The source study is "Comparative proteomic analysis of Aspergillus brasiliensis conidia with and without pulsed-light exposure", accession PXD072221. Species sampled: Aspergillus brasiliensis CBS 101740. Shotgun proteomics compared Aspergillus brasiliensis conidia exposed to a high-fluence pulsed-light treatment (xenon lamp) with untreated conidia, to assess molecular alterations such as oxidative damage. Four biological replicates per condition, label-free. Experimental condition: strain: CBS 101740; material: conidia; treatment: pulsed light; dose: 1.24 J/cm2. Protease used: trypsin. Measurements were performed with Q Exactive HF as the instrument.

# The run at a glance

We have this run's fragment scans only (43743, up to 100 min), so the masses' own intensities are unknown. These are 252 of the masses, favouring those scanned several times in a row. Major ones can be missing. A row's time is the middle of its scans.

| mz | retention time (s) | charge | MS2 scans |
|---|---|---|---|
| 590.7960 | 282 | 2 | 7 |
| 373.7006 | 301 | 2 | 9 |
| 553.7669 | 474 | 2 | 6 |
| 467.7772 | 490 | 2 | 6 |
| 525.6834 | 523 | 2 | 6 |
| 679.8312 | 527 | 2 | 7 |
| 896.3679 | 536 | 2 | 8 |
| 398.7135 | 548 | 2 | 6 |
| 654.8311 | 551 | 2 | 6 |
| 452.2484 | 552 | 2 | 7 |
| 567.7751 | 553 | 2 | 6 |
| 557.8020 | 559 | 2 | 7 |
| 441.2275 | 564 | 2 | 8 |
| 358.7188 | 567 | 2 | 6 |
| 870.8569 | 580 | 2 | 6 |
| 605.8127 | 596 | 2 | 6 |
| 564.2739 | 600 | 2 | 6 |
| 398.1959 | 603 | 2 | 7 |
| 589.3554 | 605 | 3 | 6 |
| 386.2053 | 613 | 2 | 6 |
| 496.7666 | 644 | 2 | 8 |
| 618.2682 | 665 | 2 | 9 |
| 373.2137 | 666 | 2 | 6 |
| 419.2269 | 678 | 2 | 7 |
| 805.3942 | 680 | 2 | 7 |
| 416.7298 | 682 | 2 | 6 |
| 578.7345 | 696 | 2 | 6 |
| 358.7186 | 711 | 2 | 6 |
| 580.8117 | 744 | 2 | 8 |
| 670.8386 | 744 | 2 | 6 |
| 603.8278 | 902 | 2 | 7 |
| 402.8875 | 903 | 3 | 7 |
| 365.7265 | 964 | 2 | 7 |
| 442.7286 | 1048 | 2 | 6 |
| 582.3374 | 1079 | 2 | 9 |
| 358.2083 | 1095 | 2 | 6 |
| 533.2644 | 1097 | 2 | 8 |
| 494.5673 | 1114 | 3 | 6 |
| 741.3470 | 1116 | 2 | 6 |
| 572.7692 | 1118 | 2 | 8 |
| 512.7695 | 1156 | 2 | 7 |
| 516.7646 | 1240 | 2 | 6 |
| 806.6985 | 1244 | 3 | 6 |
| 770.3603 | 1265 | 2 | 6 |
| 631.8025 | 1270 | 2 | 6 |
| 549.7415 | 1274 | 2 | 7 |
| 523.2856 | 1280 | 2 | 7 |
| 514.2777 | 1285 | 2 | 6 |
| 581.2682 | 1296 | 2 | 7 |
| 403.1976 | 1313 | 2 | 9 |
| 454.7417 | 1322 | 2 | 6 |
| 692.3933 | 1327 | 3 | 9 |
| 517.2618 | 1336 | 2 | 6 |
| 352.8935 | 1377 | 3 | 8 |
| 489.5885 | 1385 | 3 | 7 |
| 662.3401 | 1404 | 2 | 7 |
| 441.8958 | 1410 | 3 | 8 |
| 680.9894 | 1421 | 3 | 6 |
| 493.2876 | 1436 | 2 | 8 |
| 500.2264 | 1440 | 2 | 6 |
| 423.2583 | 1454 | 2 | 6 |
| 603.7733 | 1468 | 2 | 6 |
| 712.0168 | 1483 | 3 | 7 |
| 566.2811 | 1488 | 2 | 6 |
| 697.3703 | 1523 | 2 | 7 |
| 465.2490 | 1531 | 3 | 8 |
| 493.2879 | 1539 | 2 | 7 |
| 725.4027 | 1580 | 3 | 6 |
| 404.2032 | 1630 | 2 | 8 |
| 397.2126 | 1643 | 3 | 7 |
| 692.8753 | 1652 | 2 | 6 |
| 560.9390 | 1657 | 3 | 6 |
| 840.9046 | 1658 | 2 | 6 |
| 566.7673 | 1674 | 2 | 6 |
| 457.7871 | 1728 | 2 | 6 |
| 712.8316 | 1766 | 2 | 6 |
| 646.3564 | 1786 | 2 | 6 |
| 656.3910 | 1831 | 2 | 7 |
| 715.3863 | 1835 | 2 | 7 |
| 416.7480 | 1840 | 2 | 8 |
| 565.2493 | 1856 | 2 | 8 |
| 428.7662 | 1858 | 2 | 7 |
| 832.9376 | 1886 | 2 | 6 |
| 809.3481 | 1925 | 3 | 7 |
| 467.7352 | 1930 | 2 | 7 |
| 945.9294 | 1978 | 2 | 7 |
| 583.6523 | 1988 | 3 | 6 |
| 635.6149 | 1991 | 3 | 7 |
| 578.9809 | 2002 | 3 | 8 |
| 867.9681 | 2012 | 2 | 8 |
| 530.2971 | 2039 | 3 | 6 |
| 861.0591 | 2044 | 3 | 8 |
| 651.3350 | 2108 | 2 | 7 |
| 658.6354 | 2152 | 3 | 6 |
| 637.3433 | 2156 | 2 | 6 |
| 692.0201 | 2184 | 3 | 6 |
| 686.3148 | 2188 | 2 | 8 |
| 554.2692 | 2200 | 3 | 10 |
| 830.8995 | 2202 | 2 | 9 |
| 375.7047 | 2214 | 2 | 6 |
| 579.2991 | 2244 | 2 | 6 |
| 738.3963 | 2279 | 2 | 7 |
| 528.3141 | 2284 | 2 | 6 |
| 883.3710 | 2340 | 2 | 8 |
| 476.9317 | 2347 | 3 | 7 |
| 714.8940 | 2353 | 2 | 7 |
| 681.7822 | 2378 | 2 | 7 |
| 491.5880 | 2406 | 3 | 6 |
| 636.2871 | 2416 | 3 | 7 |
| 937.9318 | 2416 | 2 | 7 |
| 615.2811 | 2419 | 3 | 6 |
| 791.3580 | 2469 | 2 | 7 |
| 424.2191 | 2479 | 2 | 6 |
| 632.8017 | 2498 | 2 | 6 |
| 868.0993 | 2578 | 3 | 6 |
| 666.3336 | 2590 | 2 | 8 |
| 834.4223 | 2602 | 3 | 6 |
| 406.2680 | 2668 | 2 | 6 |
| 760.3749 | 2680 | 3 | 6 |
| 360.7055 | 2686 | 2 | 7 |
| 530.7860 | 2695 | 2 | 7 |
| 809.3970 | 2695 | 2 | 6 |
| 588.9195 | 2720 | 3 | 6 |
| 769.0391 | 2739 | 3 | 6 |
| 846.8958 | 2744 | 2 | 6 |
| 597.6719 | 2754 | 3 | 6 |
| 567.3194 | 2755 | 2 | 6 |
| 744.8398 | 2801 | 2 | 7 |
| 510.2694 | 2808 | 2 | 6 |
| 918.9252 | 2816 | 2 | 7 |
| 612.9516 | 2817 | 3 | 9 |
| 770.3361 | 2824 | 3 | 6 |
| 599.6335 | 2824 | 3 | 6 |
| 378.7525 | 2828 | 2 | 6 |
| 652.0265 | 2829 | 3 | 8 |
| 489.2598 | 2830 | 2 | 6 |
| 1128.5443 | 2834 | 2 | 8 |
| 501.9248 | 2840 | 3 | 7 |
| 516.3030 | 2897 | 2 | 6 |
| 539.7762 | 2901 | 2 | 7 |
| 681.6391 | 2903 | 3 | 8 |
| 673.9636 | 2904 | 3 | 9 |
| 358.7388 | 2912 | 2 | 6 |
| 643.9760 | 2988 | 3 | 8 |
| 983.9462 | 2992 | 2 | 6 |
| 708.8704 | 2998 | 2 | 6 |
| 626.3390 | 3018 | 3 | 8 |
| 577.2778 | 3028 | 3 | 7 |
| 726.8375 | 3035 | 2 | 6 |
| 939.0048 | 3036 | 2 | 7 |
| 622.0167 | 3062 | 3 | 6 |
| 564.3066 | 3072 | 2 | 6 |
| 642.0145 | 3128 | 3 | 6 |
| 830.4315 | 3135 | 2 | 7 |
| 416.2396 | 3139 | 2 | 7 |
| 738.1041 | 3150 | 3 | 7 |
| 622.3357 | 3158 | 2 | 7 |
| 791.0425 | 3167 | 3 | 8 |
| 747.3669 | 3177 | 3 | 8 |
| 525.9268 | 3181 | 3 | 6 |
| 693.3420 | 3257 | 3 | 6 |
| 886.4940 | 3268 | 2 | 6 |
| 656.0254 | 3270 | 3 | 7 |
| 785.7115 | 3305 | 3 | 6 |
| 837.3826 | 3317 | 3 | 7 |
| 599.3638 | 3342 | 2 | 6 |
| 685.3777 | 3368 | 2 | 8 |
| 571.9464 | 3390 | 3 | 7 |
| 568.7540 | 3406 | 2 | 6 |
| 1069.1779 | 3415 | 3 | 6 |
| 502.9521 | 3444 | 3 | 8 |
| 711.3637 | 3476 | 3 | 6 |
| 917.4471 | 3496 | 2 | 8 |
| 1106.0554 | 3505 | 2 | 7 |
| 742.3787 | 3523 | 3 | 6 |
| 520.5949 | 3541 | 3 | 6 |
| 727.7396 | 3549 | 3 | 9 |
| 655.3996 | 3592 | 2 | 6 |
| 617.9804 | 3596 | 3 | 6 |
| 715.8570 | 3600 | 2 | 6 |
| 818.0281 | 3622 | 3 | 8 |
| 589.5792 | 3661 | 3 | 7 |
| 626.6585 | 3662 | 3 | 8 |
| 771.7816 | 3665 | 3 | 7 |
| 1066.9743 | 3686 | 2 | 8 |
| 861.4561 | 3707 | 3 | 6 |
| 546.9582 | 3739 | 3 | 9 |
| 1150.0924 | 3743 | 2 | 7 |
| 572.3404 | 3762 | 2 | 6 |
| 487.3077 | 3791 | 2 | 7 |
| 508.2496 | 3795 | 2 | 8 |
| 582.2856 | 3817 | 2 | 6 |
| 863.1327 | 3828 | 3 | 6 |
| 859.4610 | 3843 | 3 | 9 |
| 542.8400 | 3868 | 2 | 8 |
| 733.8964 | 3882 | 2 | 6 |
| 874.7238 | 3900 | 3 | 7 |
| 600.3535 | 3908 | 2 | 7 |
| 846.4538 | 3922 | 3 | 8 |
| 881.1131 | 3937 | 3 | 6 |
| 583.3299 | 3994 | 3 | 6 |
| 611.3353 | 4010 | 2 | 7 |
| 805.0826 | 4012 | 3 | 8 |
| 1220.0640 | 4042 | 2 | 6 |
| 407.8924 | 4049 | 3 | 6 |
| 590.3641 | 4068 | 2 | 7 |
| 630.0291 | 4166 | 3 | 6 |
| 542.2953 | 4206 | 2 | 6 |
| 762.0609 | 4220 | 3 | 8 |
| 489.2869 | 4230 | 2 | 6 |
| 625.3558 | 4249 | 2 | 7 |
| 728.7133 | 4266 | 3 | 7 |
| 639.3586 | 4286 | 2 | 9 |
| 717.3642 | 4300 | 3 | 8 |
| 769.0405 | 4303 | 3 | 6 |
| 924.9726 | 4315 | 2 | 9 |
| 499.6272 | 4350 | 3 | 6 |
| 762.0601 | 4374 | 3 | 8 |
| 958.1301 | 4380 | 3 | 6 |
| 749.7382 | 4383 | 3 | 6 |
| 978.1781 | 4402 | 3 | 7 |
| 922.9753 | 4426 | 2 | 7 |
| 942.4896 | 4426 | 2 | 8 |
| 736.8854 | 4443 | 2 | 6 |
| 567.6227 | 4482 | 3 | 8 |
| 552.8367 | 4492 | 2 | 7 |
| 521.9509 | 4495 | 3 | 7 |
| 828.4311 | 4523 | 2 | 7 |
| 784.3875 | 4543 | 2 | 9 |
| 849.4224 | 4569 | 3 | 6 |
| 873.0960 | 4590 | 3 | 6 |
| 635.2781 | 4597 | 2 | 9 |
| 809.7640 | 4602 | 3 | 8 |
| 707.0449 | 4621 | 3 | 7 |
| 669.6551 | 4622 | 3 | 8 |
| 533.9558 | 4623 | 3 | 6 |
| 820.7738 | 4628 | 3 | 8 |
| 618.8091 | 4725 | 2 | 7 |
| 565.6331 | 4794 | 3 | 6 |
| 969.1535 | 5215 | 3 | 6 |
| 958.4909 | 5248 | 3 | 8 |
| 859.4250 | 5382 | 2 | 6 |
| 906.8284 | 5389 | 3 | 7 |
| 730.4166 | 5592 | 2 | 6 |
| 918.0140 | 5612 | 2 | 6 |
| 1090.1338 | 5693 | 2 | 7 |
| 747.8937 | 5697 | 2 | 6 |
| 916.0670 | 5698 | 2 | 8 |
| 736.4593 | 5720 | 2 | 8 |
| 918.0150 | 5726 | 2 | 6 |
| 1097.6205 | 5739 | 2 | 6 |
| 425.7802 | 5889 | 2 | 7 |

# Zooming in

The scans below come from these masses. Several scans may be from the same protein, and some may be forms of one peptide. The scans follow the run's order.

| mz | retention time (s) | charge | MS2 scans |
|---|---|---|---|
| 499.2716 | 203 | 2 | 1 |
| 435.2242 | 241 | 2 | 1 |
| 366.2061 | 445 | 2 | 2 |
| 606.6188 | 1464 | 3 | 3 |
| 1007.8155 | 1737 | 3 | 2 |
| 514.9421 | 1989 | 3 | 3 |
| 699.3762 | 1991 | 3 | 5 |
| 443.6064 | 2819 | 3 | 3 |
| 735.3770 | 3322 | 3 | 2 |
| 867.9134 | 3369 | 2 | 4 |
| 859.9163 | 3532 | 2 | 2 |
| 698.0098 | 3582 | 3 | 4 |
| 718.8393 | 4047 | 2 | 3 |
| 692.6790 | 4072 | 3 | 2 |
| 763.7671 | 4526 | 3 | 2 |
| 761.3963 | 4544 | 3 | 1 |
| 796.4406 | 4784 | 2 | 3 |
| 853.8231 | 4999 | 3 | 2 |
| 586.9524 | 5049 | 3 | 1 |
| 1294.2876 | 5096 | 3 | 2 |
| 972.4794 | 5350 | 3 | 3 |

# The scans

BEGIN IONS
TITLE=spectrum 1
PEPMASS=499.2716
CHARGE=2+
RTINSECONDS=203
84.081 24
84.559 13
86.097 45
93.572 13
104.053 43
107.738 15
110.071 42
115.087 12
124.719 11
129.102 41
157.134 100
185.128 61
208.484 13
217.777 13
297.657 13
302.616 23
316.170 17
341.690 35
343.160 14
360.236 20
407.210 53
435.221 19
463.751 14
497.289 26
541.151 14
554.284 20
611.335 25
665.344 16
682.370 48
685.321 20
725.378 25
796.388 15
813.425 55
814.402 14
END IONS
Interpreted peaks: 360.236 [y3]; 497.289 [y4]; 611.335 [y5]; 682.370 [y6]; 341.690 [y6 2+]; 813.425 [y7]; 407.210 [y7 2+]; 463.751 [y8 2+]; 185.128 [b2]; 316.170 [b3]; 129.102 [y1-H2O]; 297.657 [y5-NH3 2+]; 665.344 [y6-NH3]; 796.388 [y7-NH3]; 157.134 [a2]; 84.081 [imm(K-NH3)]; 86.097 [imm(L/I)]; 104.053 [imm(M)]; 110.071 [imm(H)]
Sequence: ALMANHGRK (99%)
From: Catalase (ASPBRDRAFT_130627, A0A1L9UD77)

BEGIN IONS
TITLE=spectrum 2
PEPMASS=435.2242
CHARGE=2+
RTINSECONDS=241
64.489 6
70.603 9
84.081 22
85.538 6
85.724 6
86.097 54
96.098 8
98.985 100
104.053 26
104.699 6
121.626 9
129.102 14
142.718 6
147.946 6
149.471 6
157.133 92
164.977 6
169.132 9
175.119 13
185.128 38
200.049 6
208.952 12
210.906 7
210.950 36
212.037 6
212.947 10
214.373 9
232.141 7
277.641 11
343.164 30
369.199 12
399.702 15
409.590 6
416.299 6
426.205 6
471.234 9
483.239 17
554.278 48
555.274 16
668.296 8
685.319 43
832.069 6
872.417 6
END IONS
Against scan 1, the neutral mass is about 128.09 Da lighter. The peaks in common include scan 1's b2. Shifted by that mass, divided by the ion's charge: scan 1's y3 to 232.141 (y2 here), y4 to 369.199 (y3 here), y5 to 483.239 (y4 here), y6 to 554.278 (y5 here), y6 2+ to 277.641 (y5 2+ here).
Interpreted peaks: 175.119 [y1]; 232.141 [y2]; 369.199 [y3]; 483.239 [y4]; 554.278 [y5]; 277.641 [y5 2+]; 685.319 [y6]; 343.164 [y6 2+]; 399.702 [y7 2+]; 185.128 [b2]; 668.296 [y6-NH3]; 157.133 [a2]; 86.097 [imm(L/I)]; 104.053 [imm(M)]
Sequence: ALMANHGR (99%)
From: Catalase (ASPBRDRAFT_130627, A0A1L9UD77)

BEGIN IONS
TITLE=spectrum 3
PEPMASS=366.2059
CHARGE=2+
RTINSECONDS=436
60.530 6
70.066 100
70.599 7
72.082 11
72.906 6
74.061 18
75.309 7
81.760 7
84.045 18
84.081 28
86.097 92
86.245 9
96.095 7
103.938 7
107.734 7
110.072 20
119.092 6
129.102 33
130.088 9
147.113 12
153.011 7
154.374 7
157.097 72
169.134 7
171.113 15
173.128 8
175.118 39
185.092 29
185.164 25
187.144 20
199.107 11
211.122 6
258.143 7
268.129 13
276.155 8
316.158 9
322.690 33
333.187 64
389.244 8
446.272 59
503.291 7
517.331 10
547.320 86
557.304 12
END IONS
Interpreted peaks: 175.118 [y1]; 333.187 [y3]; 446.272 [y4]; 547.320 [y5]; 322.690 [y6 2+]; 185.092 [b2]; 316.158 [y3-NH3]; 268.129 [b3-H2O]; 157.097 [a2]; 258.143 [a3]; 171.113 [internal-PT-CO]; 199.107 [internal-PT]; 70.066 [imm(P)]; 74.061 [imm(T)]; 86.097 [imm(L/I)]
Sequence: SPTIASR (95%)
From: Catalase (ASPBRDRAFT_130627, A0A1L9UD77)

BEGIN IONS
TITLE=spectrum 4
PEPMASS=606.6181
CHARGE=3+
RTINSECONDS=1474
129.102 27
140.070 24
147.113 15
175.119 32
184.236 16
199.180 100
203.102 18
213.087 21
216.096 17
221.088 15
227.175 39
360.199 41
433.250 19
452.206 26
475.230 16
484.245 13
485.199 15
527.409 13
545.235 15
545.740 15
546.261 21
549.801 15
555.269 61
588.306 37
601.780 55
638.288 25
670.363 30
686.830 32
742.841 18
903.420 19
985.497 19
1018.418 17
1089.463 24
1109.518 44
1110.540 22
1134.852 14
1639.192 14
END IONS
Interpreted peaks: 175.119 [y1]; 360.199 [y3]; 475.230 [y4]; 638.288 [y5]; 452.206 [y7 2+]; 1018.418 [y8]; 1089.463 [y9]; 545.235 [y9 2+]; 601.780 [y10 2+]; 686.830 [y12 2+]; 213.087 [b2-H2O]; 485.199 [b5-H2O]; 203.102 [a2]; 545.740 [y9 2+ M+1]
Sequence: ETSQGIIADHQYDGQR (99%)
From: Catalase (ASPBRDRAFT_130627, A0A1L9UD77)

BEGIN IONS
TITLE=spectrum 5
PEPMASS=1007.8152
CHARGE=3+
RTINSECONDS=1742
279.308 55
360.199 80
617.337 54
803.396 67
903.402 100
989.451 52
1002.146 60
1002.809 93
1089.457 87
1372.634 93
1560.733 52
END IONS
Interpreted peaks: 360.199 [y3]; 903.402 [y7]; 1089.457 [y9]; 1372.634 [y12]; 617.337 [b5]; 803.396 [b7]; 989.451 [b9]; 1002.146 [p-NH3 3+]
Sequence: RSPIYADGESKETSQGIIADHQYDGQR (90%)
From: Catalase (ASPBRDRAFT_130627, A0A1L9UD77)

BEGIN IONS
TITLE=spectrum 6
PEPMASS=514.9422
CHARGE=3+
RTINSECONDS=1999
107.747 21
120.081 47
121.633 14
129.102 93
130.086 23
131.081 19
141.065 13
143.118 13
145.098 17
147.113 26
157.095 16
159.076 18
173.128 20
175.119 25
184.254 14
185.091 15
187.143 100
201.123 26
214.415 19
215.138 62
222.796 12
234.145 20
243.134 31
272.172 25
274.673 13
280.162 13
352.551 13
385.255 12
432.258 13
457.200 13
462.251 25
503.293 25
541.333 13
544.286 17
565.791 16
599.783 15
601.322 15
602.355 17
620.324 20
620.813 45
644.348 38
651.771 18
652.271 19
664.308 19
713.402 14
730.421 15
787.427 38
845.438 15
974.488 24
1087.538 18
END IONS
Interpreted peaks: 147.113 [y1]; 432.258 [y3]; 503.293 [y4]; 602.355 [y5]; 730.421 [y6]; 845.438 [y7]; 974.488 [y8]; 544.286 [y9 2+]; 644.348 [y11 2+]; 462.251 [y12 3+]; 159.076 [b2]; 129.102 [y1-H2O]; 130.086 [y1-NH3]; 713.402 [y6-NH3]; 141.065 [b2-H2O]; 131.081 [a2]
Sequence: TGPSLLEDQVAREK (99%)
From: Catalase (ASPBRDRAFT_130627, A0A1L9UD77)

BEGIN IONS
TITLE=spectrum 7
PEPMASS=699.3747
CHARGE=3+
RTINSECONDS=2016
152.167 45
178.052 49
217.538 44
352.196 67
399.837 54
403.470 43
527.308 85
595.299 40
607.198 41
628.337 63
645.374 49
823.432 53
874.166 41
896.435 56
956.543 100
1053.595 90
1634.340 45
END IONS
Interpreted peaks: 956.543 [y9]; 1053.595 [y10]; 527.308 [y10 2+]; 823.432 [y15 2+]; 352.196 [b3]; 896.435 [b8]
Sequence: TIHVSQTEFPPKSPTIASR (90%)
From: Catalase (ASPBRDRAFT_130627, A0A1L9UD77)

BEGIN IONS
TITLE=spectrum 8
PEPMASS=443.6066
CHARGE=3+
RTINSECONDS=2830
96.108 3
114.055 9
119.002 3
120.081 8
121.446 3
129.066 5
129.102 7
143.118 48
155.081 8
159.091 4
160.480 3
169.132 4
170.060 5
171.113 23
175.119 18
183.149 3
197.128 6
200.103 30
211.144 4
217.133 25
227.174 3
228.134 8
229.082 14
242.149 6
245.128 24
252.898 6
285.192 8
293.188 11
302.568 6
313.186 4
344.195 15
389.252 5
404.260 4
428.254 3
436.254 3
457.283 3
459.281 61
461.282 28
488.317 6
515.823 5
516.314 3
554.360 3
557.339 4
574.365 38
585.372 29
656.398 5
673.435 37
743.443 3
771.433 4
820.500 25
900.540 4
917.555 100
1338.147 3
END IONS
Interpreted peaks: 175.119 [y1]; 404.260 [y3]; 461.282 [y4]; 574.365 [y5]; 673.435 [y6]; 820.500 [y7]; 917.555 [y8]; 459.281 [y8 2+]; 515.823 [y9 2+]; 171.113 [b2]; 228.134 [b3]; 557.339 [y5-NH3]; 143.118 [a2]; 129.066 [internal-AG]; 183.149 [internal-LP-CO]; 200.103 [internal-AGA]; 211.144 [internal-LP]; 217.133 [internal-PF-CO]; 242.149 [internal-GAL]; 245.128 [internal-PF]; 313.186 [internal-AGAL]; 344.195 [internal-PFV]; 457.283 [internal-LPFV]; 120.081 [imm(F)]
Sequence: VAGALPFVIGTKR (99%)
From: Catalase (ASPBRDRAFT_130627, A0A1L9UD77)

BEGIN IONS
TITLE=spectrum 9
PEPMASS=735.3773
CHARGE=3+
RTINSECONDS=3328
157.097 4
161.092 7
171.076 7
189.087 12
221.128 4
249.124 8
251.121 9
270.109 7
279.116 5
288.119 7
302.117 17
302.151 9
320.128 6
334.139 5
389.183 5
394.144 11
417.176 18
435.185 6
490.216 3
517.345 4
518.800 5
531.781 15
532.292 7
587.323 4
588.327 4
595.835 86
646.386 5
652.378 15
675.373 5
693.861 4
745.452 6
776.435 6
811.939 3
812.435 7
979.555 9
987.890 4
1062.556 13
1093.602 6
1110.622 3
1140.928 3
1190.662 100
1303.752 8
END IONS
Interpreted peaks: 517.345 [y4]; 646.386 [y5]; 745.452 [y6]; 979.555 [y8]; 518.800 [y9 2+]; 1093.602 [y10]; 1190.662 [y11]; 595.835 [y11 2+]; 1303.752 [y12]; 652.378 [y12 2+]; 776.435 [y14 2+]; 189.087 [b2]; 320.128 [b3]; 587.323 [y11-NH3 2+]; 171.076 [b2-H2O]; 302.117 [b3-H2O]; 161.092 [a2]; 221.128 [internal-TF-CO]; 249.124 [internal-TF]; 251.121 [internal-MF-CO]; 270.109 [internal-DAT-H2O]; 279.116 [internal-MF]; 288.119 [internal-DAT]; 334.139 [internal-FDA]; 394.144 [internal-MFD]; 435.185 [internal-FDAT]
Sequence: STMFDATFIPGGPHVETLRK (99%)
From: Catalase (ASPBRDRAFT_130627, A0A1L9UD77)

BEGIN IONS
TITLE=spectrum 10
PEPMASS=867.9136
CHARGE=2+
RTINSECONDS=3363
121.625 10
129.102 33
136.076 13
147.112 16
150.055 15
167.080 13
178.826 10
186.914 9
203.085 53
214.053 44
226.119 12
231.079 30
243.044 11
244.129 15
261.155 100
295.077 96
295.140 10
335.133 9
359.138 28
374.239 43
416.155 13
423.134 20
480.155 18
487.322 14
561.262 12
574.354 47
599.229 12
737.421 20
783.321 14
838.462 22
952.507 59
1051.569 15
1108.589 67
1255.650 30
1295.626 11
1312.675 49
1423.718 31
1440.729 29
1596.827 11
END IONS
Interpreted peaks: 147.112 [y1]; 261.155 [y2]; 374.239 [y3]; 487.322 [y4]; 574.354 [y5]; 737.421 [y6]; 838.462 [y7]; 952.507 [y8]; 1051.569 [y9]; 1108.589 [y10]; 1255.650 [y11]; 1312.675 [y12]; 1440.729 [y13]; 295.077 [b2]; 423.134 [b3]; 480.155 [b4]; 783.321 [b7]; 129.102 [y1-H2O]; 244.129 [y2-NH3]; 1423.718 [y13-NH3]; 231.079 [b2-CH4SO]; 359.138 [b3-CH4SO]; 416.155 [b4-CH4SO]; 136.076 [imm(Y)]
Sequence: M(+15.99)M(+15.99)QGFGVNTYSLINK (99%)
From: Catalase (ASPBRDRAFT_130627, A0A1L9UD77)

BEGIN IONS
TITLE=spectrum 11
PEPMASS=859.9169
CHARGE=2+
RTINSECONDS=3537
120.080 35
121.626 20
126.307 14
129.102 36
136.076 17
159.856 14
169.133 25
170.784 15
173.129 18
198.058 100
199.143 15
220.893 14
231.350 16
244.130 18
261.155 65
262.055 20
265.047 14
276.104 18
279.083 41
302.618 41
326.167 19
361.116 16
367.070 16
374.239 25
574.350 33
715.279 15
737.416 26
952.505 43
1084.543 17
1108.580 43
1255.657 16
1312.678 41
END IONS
Compared with scan 10, this peptide measures about 15.99 Da lighter. Recurring here: scan 10's y2, y3, y5, y6, y8, y10, y11 and y12. Moved by the same mass: scan 10's b2 to 279.083.
Interpreted peaks: 261.155 [y2]; 374.239 [y3]; 574.350 [y5]; 737.416 [y6]; 952.505 [y8]; 1108.580 [y10]; 1255.657 [y11]; 1312.678 [y12]; 279.083 [b2]; 129.102 [y1-H2O]; 244.130 [y2-NH3]; 120.080 [imm(F)]; 136.076 [imm(Y)]
Sequence: MM(+15.99)QGFGVNTYSLINK (75%); else M(+15.99)MQGFGVNTYSLINK (25%)
The site of the modification is ambiguous.
From: Catalase (ASPBRDRAFT_130627, A0A1L9UD77)

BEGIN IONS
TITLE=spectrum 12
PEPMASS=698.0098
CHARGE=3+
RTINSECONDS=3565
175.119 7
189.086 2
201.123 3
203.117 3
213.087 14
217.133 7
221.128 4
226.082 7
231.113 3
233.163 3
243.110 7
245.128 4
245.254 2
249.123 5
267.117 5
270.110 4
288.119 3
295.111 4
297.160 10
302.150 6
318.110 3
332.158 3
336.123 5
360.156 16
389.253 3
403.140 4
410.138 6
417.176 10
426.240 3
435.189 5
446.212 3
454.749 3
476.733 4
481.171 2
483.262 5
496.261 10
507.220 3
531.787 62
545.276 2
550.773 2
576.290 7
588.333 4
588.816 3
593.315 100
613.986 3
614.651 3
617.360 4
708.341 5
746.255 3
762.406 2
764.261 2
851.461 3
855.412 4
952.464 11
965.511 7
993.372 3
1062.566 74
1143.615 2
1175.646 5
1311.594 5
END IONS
Interpreted peaks: 175.119 [y1]; 389.253 [y3]; 617.360 [y5]; 851.461 [y7]; 426.240 [y7 2+]; 454.749 [y8 2+]; 965.511 [y9]; 483.262 [y9 2+]; 1062.566 [y10]; 531.787 [y10 2+]; 1175.646 [y11]; 588.333 [y11 2+]; 952.464 [y17 2+]; 189.086 [b2]; 336.123 [b3]; 318.110 [b3-H2O]; 270.110 [internal-DAT-H2O]; 288.119 [internal-DAT]; 410.138 [internal-M(+15.99)FD]; 435.189 [internal-FDAT]; 446.212 [internal-PGGPH]; 481.171 [internal-M(+15.99)FDA]
Sequence: STM(+15.99)FDATFIPGGPHVETLR (99%)
From: Catalase (ASPBRDRAFT_130627, A0A1L9UD77)
Apparently also in the isolation window: NQC(+57.02)GSSFPDFPFDPPSHR, 3+, precursor 697.97. Ions: 243.110 [b2]; 403.140 [b3]; 496.261 [y4]; 593.315 [y5]; 708.341 [y6]; 855.412 [y7]; 993.372 [b9]

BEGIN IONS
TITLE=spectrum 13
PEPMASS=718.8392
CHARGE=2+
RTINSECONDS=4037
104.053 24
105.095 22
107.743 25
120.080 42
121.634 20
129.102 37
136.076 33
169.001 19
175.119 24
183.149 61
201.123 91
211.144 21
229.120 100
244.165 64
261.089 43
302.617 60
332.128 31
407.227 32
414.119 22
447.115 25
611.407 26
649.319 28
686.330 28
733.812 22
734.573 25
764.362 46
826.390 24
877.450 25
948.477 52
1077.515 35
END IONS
Interpreted peaks: 244.165 [y2]; 407.227 [y3]; 649.319 [y6]; 764.362 [y7]; 877.450 [y8]; 948.477 [y9]; 1077.515 [y10]; 229.120 [b2]; 129.102 [y1-H2O]; 201.123 [a2]; 261.089 [internal-ME]; 332.128 [internal-MEA]; 104.053 [imm(M)]; 136.076 [imm(Y)]
Sequence: DLMEAIDNGAYPK (99%)
From: Catalase (ASPBRDRAFT_130627, A0A1L9UD77)

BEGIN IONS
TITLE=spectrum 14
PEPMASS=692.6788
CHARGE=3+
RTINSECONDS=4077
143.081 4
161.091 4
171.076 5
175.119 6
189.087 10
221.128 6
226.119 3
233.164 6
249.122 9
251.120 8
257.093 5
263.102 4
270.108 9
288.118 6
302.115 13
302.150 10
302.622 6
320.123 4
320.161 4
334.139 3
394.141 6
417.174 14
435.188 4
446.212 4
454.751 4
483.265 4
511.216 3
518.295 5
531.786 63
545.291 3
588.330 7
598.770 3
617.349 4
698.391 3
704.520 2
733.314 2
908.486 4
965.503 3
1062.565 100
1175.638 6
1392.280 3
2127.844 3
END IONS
Compared with scan 12, the neutral mass is about 15.99 Da lighter. The peaks in common include scan 12's y1, y8 2+, y9, y9 2+, y10, y10 2+, y11 and y11 2+. Shifted by that mass: that scan's b3 to 320.123.
Interpreted peaks: 175.119 [y1]; 518.295 [y4]; 908.486 [y8]; 454.751 [y8 2+]; 965.503 [y9]; 483.265 [y9 2+]; 1062.565 [y10]; 531.786 [y10 2+]; 1175.638 [y11]; 588.330 [y11 2+]; 189.087 [b2]; 320.123 [b3]; 171.076 [b2-H2O]; 302.115 [b3-H2O]; 161.091 [a2]; 221.128 [internal-TF-CO]; 249.122 [internal-TF]; 263.102 [internal-FD]; 270.108 [internal-DAT-H2O]; 288.118 [internal-DAT]; 302.150 [internal-ATF-H2O]; 320.161 [internal-ATF]; 334.139 [internal-FDA]; 394.141 [internal-MFD]; 435.188 [internal-FDAT]; 446.212 [internal-PGGPH]
Sequence: STMFDATFIPGGPHVETLR (90%)
From: Catalase (ASPBRDRAFT_130627, A0A1L9UD77)

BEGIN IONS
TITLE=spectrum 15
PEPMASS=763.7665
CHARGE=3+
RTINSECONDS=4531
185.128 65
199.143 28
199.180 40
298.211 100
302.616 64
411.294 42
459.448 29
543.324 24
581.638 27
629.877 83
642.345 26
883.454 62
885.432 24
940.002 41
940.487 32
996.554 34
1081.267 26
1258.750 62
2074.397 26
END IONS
Interpreted peaks: 1258.750 [y12]; 629.877 [y12 2+]; 883.454 [y17 2+]; 940.002 [y18 2+]; 996.554 [y19 2+]; 185.128 [b2]; 298.211 [b3]; 411.294 [b4]; 543.324 [internal-PVAFK]
Sequence: IAIIIGDGYDPVAFKGIQTAVK (60%)
From: Catalase (ASPBRDRAFT_130627, A0A1L9UD77), if the peptide is right

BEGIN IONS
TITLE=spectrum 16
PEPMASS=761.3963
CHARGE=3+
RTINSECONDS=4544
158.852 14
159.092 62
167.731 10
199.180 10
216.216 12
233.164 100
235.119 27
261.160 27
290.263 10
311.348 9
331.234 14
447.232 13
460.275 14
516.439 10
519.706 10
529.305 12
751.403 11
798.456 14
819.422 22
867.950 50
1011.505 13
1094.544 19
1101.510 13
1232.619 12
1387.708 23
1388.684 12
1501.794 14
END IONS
Interpreted peaks: 331.234 [y3]; 460.275 [y4]; 1094.544 [y9]; 1387.708 [y12]; 819.422 [y14 2+]; 867.950 [y15 2+]; 1011.505 [y17 2+]; 261.160 [b2]; 447.232 [b3]; 233.164 [a2]; 235.119 [internal-PH]; 159.092 [imm(W)]
Sequence: FIWTPHLGVHSFVWDEALK (90%)
From: Catalase (ASPBRDRAFT_130627, A0A1L9UD77)

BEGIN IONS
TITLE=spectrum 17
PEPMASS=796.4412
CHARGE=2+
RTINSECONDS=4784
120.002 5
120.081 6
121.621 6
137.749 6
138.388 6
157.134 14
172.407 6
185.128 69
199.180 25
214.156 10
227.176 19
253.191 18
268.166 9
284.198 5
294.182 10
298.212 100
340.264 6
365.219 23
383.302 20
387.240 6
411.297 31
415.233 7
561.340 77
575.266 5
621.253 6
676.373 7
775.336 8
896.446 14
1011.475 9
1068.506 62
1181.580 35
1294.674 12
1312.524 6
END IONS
Interpreted peaks: 294.182 [y2]; 365.219 [y3]; 561.340 [y5]; 676.373 [y6]; 896.446 [y8]; 1011.475 [y9]; 1068.506 [y10]; 1181.580 [y11]; 1294.674 [y12]; 185.128 [b2]; 298.212 [b3]; 411.297 [b4]; 157.134 [a2]; 383.302 [a4]; 199.180 [internal-II-CO]; 227.176 [internal-II]; 268.166 [internal-PVA]; 284.198 [internal-IIG]; 415.233 [internal-PVAF]; 120.081 [imm(F)]
Sequence: IAIIIGDGYDPVAFK (99%)
From: Catalase (ASPBRDRAFT_130627, A0A1L9UD77)

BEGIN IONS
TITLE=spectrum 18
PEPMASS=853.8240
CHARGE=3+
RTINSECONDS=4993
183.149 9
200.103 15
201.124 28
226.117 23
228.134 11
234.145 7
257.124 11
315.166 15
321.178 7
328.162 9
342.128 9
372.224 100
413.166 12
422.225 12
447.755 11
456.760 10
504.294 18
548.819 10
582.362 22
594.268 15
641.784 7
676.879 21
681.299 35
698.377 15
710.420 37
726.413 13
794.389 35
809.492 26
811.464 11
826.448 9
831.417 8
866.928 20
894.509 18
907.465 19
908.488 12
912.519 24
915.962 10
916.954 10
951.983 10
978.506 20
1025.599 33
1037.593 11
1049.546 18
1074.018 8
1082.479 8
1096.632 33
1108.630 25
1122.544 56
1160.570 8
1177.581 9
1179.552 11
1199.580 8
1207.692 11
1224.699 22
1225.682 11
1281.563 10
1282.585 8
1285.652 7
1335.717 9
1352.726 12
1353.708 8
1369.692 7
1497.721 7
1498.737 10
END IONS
Interpreted peaks: 372.224 [y3]; 582.362 [y5]; 710.420 [y7]; 809.492 [y8]; 1037.593 [y10]; 1108.630 [y11]; 1207.692 [y12]; 698.377 [b6]; 811.464 [b7]; 912.519 [b8]; 456.760 [b8 2+]; 1025.599 [b9]; 1096.632 [b10]; 548.819 [b10 2+]; 1224.699 [b11]; 676.879 [b12 2+]; 726.413 [b13 2+]; 826.448 [b15 2+]; 894.509 [b8-H2O]; 447.755 [b8-H2O 2+]; 504.294 [b9-H2O 2+]; 1335.717 [b12-NH3]; 200.103 [internal-AQ]; 226.117 [internal-PQ]; 228.134 [internal-QV]; 257.124 [internal-QQ]; 328.162 [internal-AQQ]
Sequence: RLAEIDLTLAQQVAEVVGAPIPQK (99%)
From: Catalase (ASPBRDRAFT_130627, A0A1L9UD77)

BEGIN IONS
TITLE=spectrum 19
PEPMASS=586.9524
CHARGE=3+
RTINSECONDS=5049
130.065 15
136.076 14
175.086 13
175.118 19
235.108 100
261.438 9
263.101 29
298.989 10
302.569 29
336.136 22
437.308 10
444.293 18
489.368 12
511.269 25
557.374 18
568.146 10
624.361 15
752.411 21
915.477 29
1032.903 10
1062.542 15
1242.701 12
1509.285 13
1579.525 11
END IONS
Interpreted peaks: 175.118 [y1]; 511.269 [y4]; 624.361 [y5]; 752.411 [y6]; 915.477 [y7]; 1062.542 [y8]; 263.101 [b2]; 235.108 [a2]; 336.136 [internal-GMF]; 136.076 [imm(Y)]
Sequence: DFVGMFFYQIAQHR (99%)
From: Catalase (ASPBRDRAFT_130627, A0A1L9UD77)

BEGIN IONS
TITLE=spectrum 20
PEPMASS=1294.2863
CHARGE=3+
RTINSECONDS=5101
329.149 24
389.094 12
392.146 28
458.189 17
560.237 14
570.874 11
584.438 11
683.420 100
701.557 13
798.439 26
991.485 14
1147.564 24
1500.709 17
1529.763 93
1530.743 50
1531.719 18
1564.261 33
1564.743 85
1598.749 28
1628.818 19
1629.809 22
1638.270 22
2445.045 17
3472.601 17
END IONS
Interpreted peaks: 683.420 [y6]; 798.439 [y7]; 1147.564 [y10]; 1529.763 [y14]; 1628.818 [y15]; 1564.261 [y28 2+]; 329.149 [b3]; 458.189 [b4]; 392.146 [internal-DEF]; 1629.809 [y15 M+1]
Sequence: NVDEFFPQTEQVAFC(+57.02)TSHIVPGIDFSDDPLLQGR via the M+2 peak (55%)
From: Catalase (ASPBRDRAFT_130627, A0A1L9UD77), if the peptide is right

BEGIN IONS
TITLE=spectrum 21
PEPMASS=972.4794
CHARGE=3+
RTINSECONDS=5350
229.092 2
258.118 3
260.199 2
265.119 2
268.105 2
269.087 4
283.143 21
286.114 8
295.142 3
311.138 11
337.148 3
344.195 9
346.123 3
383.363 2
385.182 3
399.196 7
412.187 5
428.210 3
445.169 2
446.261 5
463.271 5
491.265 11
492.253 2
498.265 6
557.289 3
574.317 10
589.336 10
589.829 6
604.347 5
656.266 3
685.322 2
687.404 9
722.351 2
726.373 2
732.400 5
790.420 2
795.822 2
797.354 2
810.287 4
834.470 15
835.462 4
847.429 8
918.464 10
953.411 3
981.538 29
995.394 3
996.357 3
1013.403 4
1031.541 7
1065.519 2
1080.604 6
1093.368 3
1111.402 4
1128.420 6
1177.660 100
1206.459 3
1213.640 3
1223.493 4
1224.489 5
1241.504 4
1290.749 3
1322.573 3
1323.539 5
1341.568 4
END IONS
Interpreted peaks: 260.199 [y2]; 446.261 [y4]; 574.317 [y5]; 687.404 [y6]; 834.470 [y7]; 981.538 [y8]; 491.265 [y8 2+]; 1080.604 [y9]; 1177.660 [y10]; 589.336 [y10 2+]; 1290.749 [y11]; 311.138 [b2]; 412.187 [b3]; 656.266 [b5]; 1013.403 [b8]; 1128.420 [b9]; 1241.504 [b10]; 557.289 [y5-NH3]; 810.287 [b7-NH3]; 995.394 [b8-H2O]; 996.357 [b8-NH3]; 1111.402 [b9-NH3]; 1223.493 [b10-H2O]; 1224.489 [b10-NH3]; 1322.573 [b11-H2O]; 1323.539 [b11-NH3]; 283.143 [a2]; 229.092 [internal-NN]; 265.119 [internal-YT]; 286.114 [internal-GNN]; 295.142 [internal-FF]; 344.195 [internal-PVF]; 346.123 [internal-TDE]; 385.182 [internal-VGNN]; 399.196 [internal-GNNI]; 428.210 [internal-IQDA]; 604.347 [internal-PVFFI]
Sequence: FYTDEGNWDLVGNNIPVFFIQDAIK (99%)
From: Catalase (ASPBRDRAFT_130627, A0A1L9UD77)

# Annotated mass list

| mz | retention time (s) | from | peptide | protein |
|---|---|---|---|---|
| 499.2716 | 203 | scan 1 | ALMANHGRK | Catalase (A0A1L9UD77) |
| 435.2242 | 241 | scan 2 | ALMANHGR | Catalase (A0A1L9UD77) |
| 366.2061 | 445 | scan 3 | SPTIASR | Catalase (A0A1L9UD77) |
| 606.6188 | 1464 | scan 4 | ETSQGIIADHQYDGQR | Catalase (A0A1L9UD77) |
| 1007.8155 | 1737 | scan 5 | RSPIYADGESKETSQGIIADHQYDGQR | Catalase (A0A1L9UD77) |
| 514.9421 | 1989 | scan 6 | TGPSLLEDQVAREK | Catalase (A0A1L9UD77) |
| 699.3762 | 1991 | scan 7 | TIHVSQTEFPPKSPTIASR | Catalase (A0A1L9UD77) |
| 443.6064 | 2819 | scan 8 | VAGALPFVIGTKR | Catalase (A0A1L9UD77) |
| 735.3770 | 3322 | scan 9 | STMFDATFIPGGPHVETLRK | Catalase (A0A1L9UD77) |
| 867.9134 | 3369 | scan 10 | M(+15.99)M(+15.99)QGFGVNTYSLINK | Catalase (A0A1L9UD77) |
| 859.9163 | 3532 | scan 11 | MM(+15.99)QGFGVNTYSLINK (site uncertain) | Catalase (A0A1L9UD77) |
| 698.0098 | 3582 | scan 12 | STM(+15.99)FDATFIPGGPHVETLR | Catalase (A0A1L9UD77) |
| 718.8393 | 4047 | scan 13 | DLMEAIDNGAYPK | Catalase (A0A1L9UD77) |
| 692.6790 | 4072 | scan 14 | STMFDATFIPGGPHVETLR | Catalase (A0A1L9UD77) |
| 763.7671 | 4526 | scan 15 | IAIIIGDGYDPVAFKGIQTAVK (uncertain) | Catalase (A0A1L9UD77), if the peptide is right |
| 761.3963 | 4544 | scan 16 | FIWTPHLGVHSFVWDEALK | Catalase (A0A1L9UD77) |
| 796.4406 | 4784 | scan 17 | IAIIIGDGYDPVAFK | Catalase (A0A1L9UD77) |
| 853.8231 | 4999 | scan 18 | RLAEIDLTLAQQVAEVVGAPIPQK | Catalase (A0A1L9UD77) |
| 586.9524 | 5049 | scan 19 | DFVGMFFYQIAQHR | Catalase (A0A1L9UD77) |
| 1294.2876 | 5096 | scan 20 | NVDEFFPQTEQVAFC(+57.02)TSHIVPGIDFSDDPLLQGR via the M+2 peak (uncertain) | Catalase (A0A1L9UD77), if the peptide is right |
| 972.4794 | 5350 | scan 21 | FYTDEGNWDLVGNNIPVFFIQDAIK | Catalase (A0A1L9UD77) |

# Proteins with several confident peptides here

- Scans 1, 2, 3, 4, 5, 6, 7, 8, 9, 10, 11, 12, 13, 14, 16, 17, 18, 19 and 21: 17 peptides of Catalase (ASPBRDRAFT_130627, A0A1L9UD77). These scans cover residues 65-78, 154-178, 233-247, 256-274, 286-298, 509-560, 562-576, 584-642 and 720-733 of its 748 residues. Scans 15 and 20 may belong here too.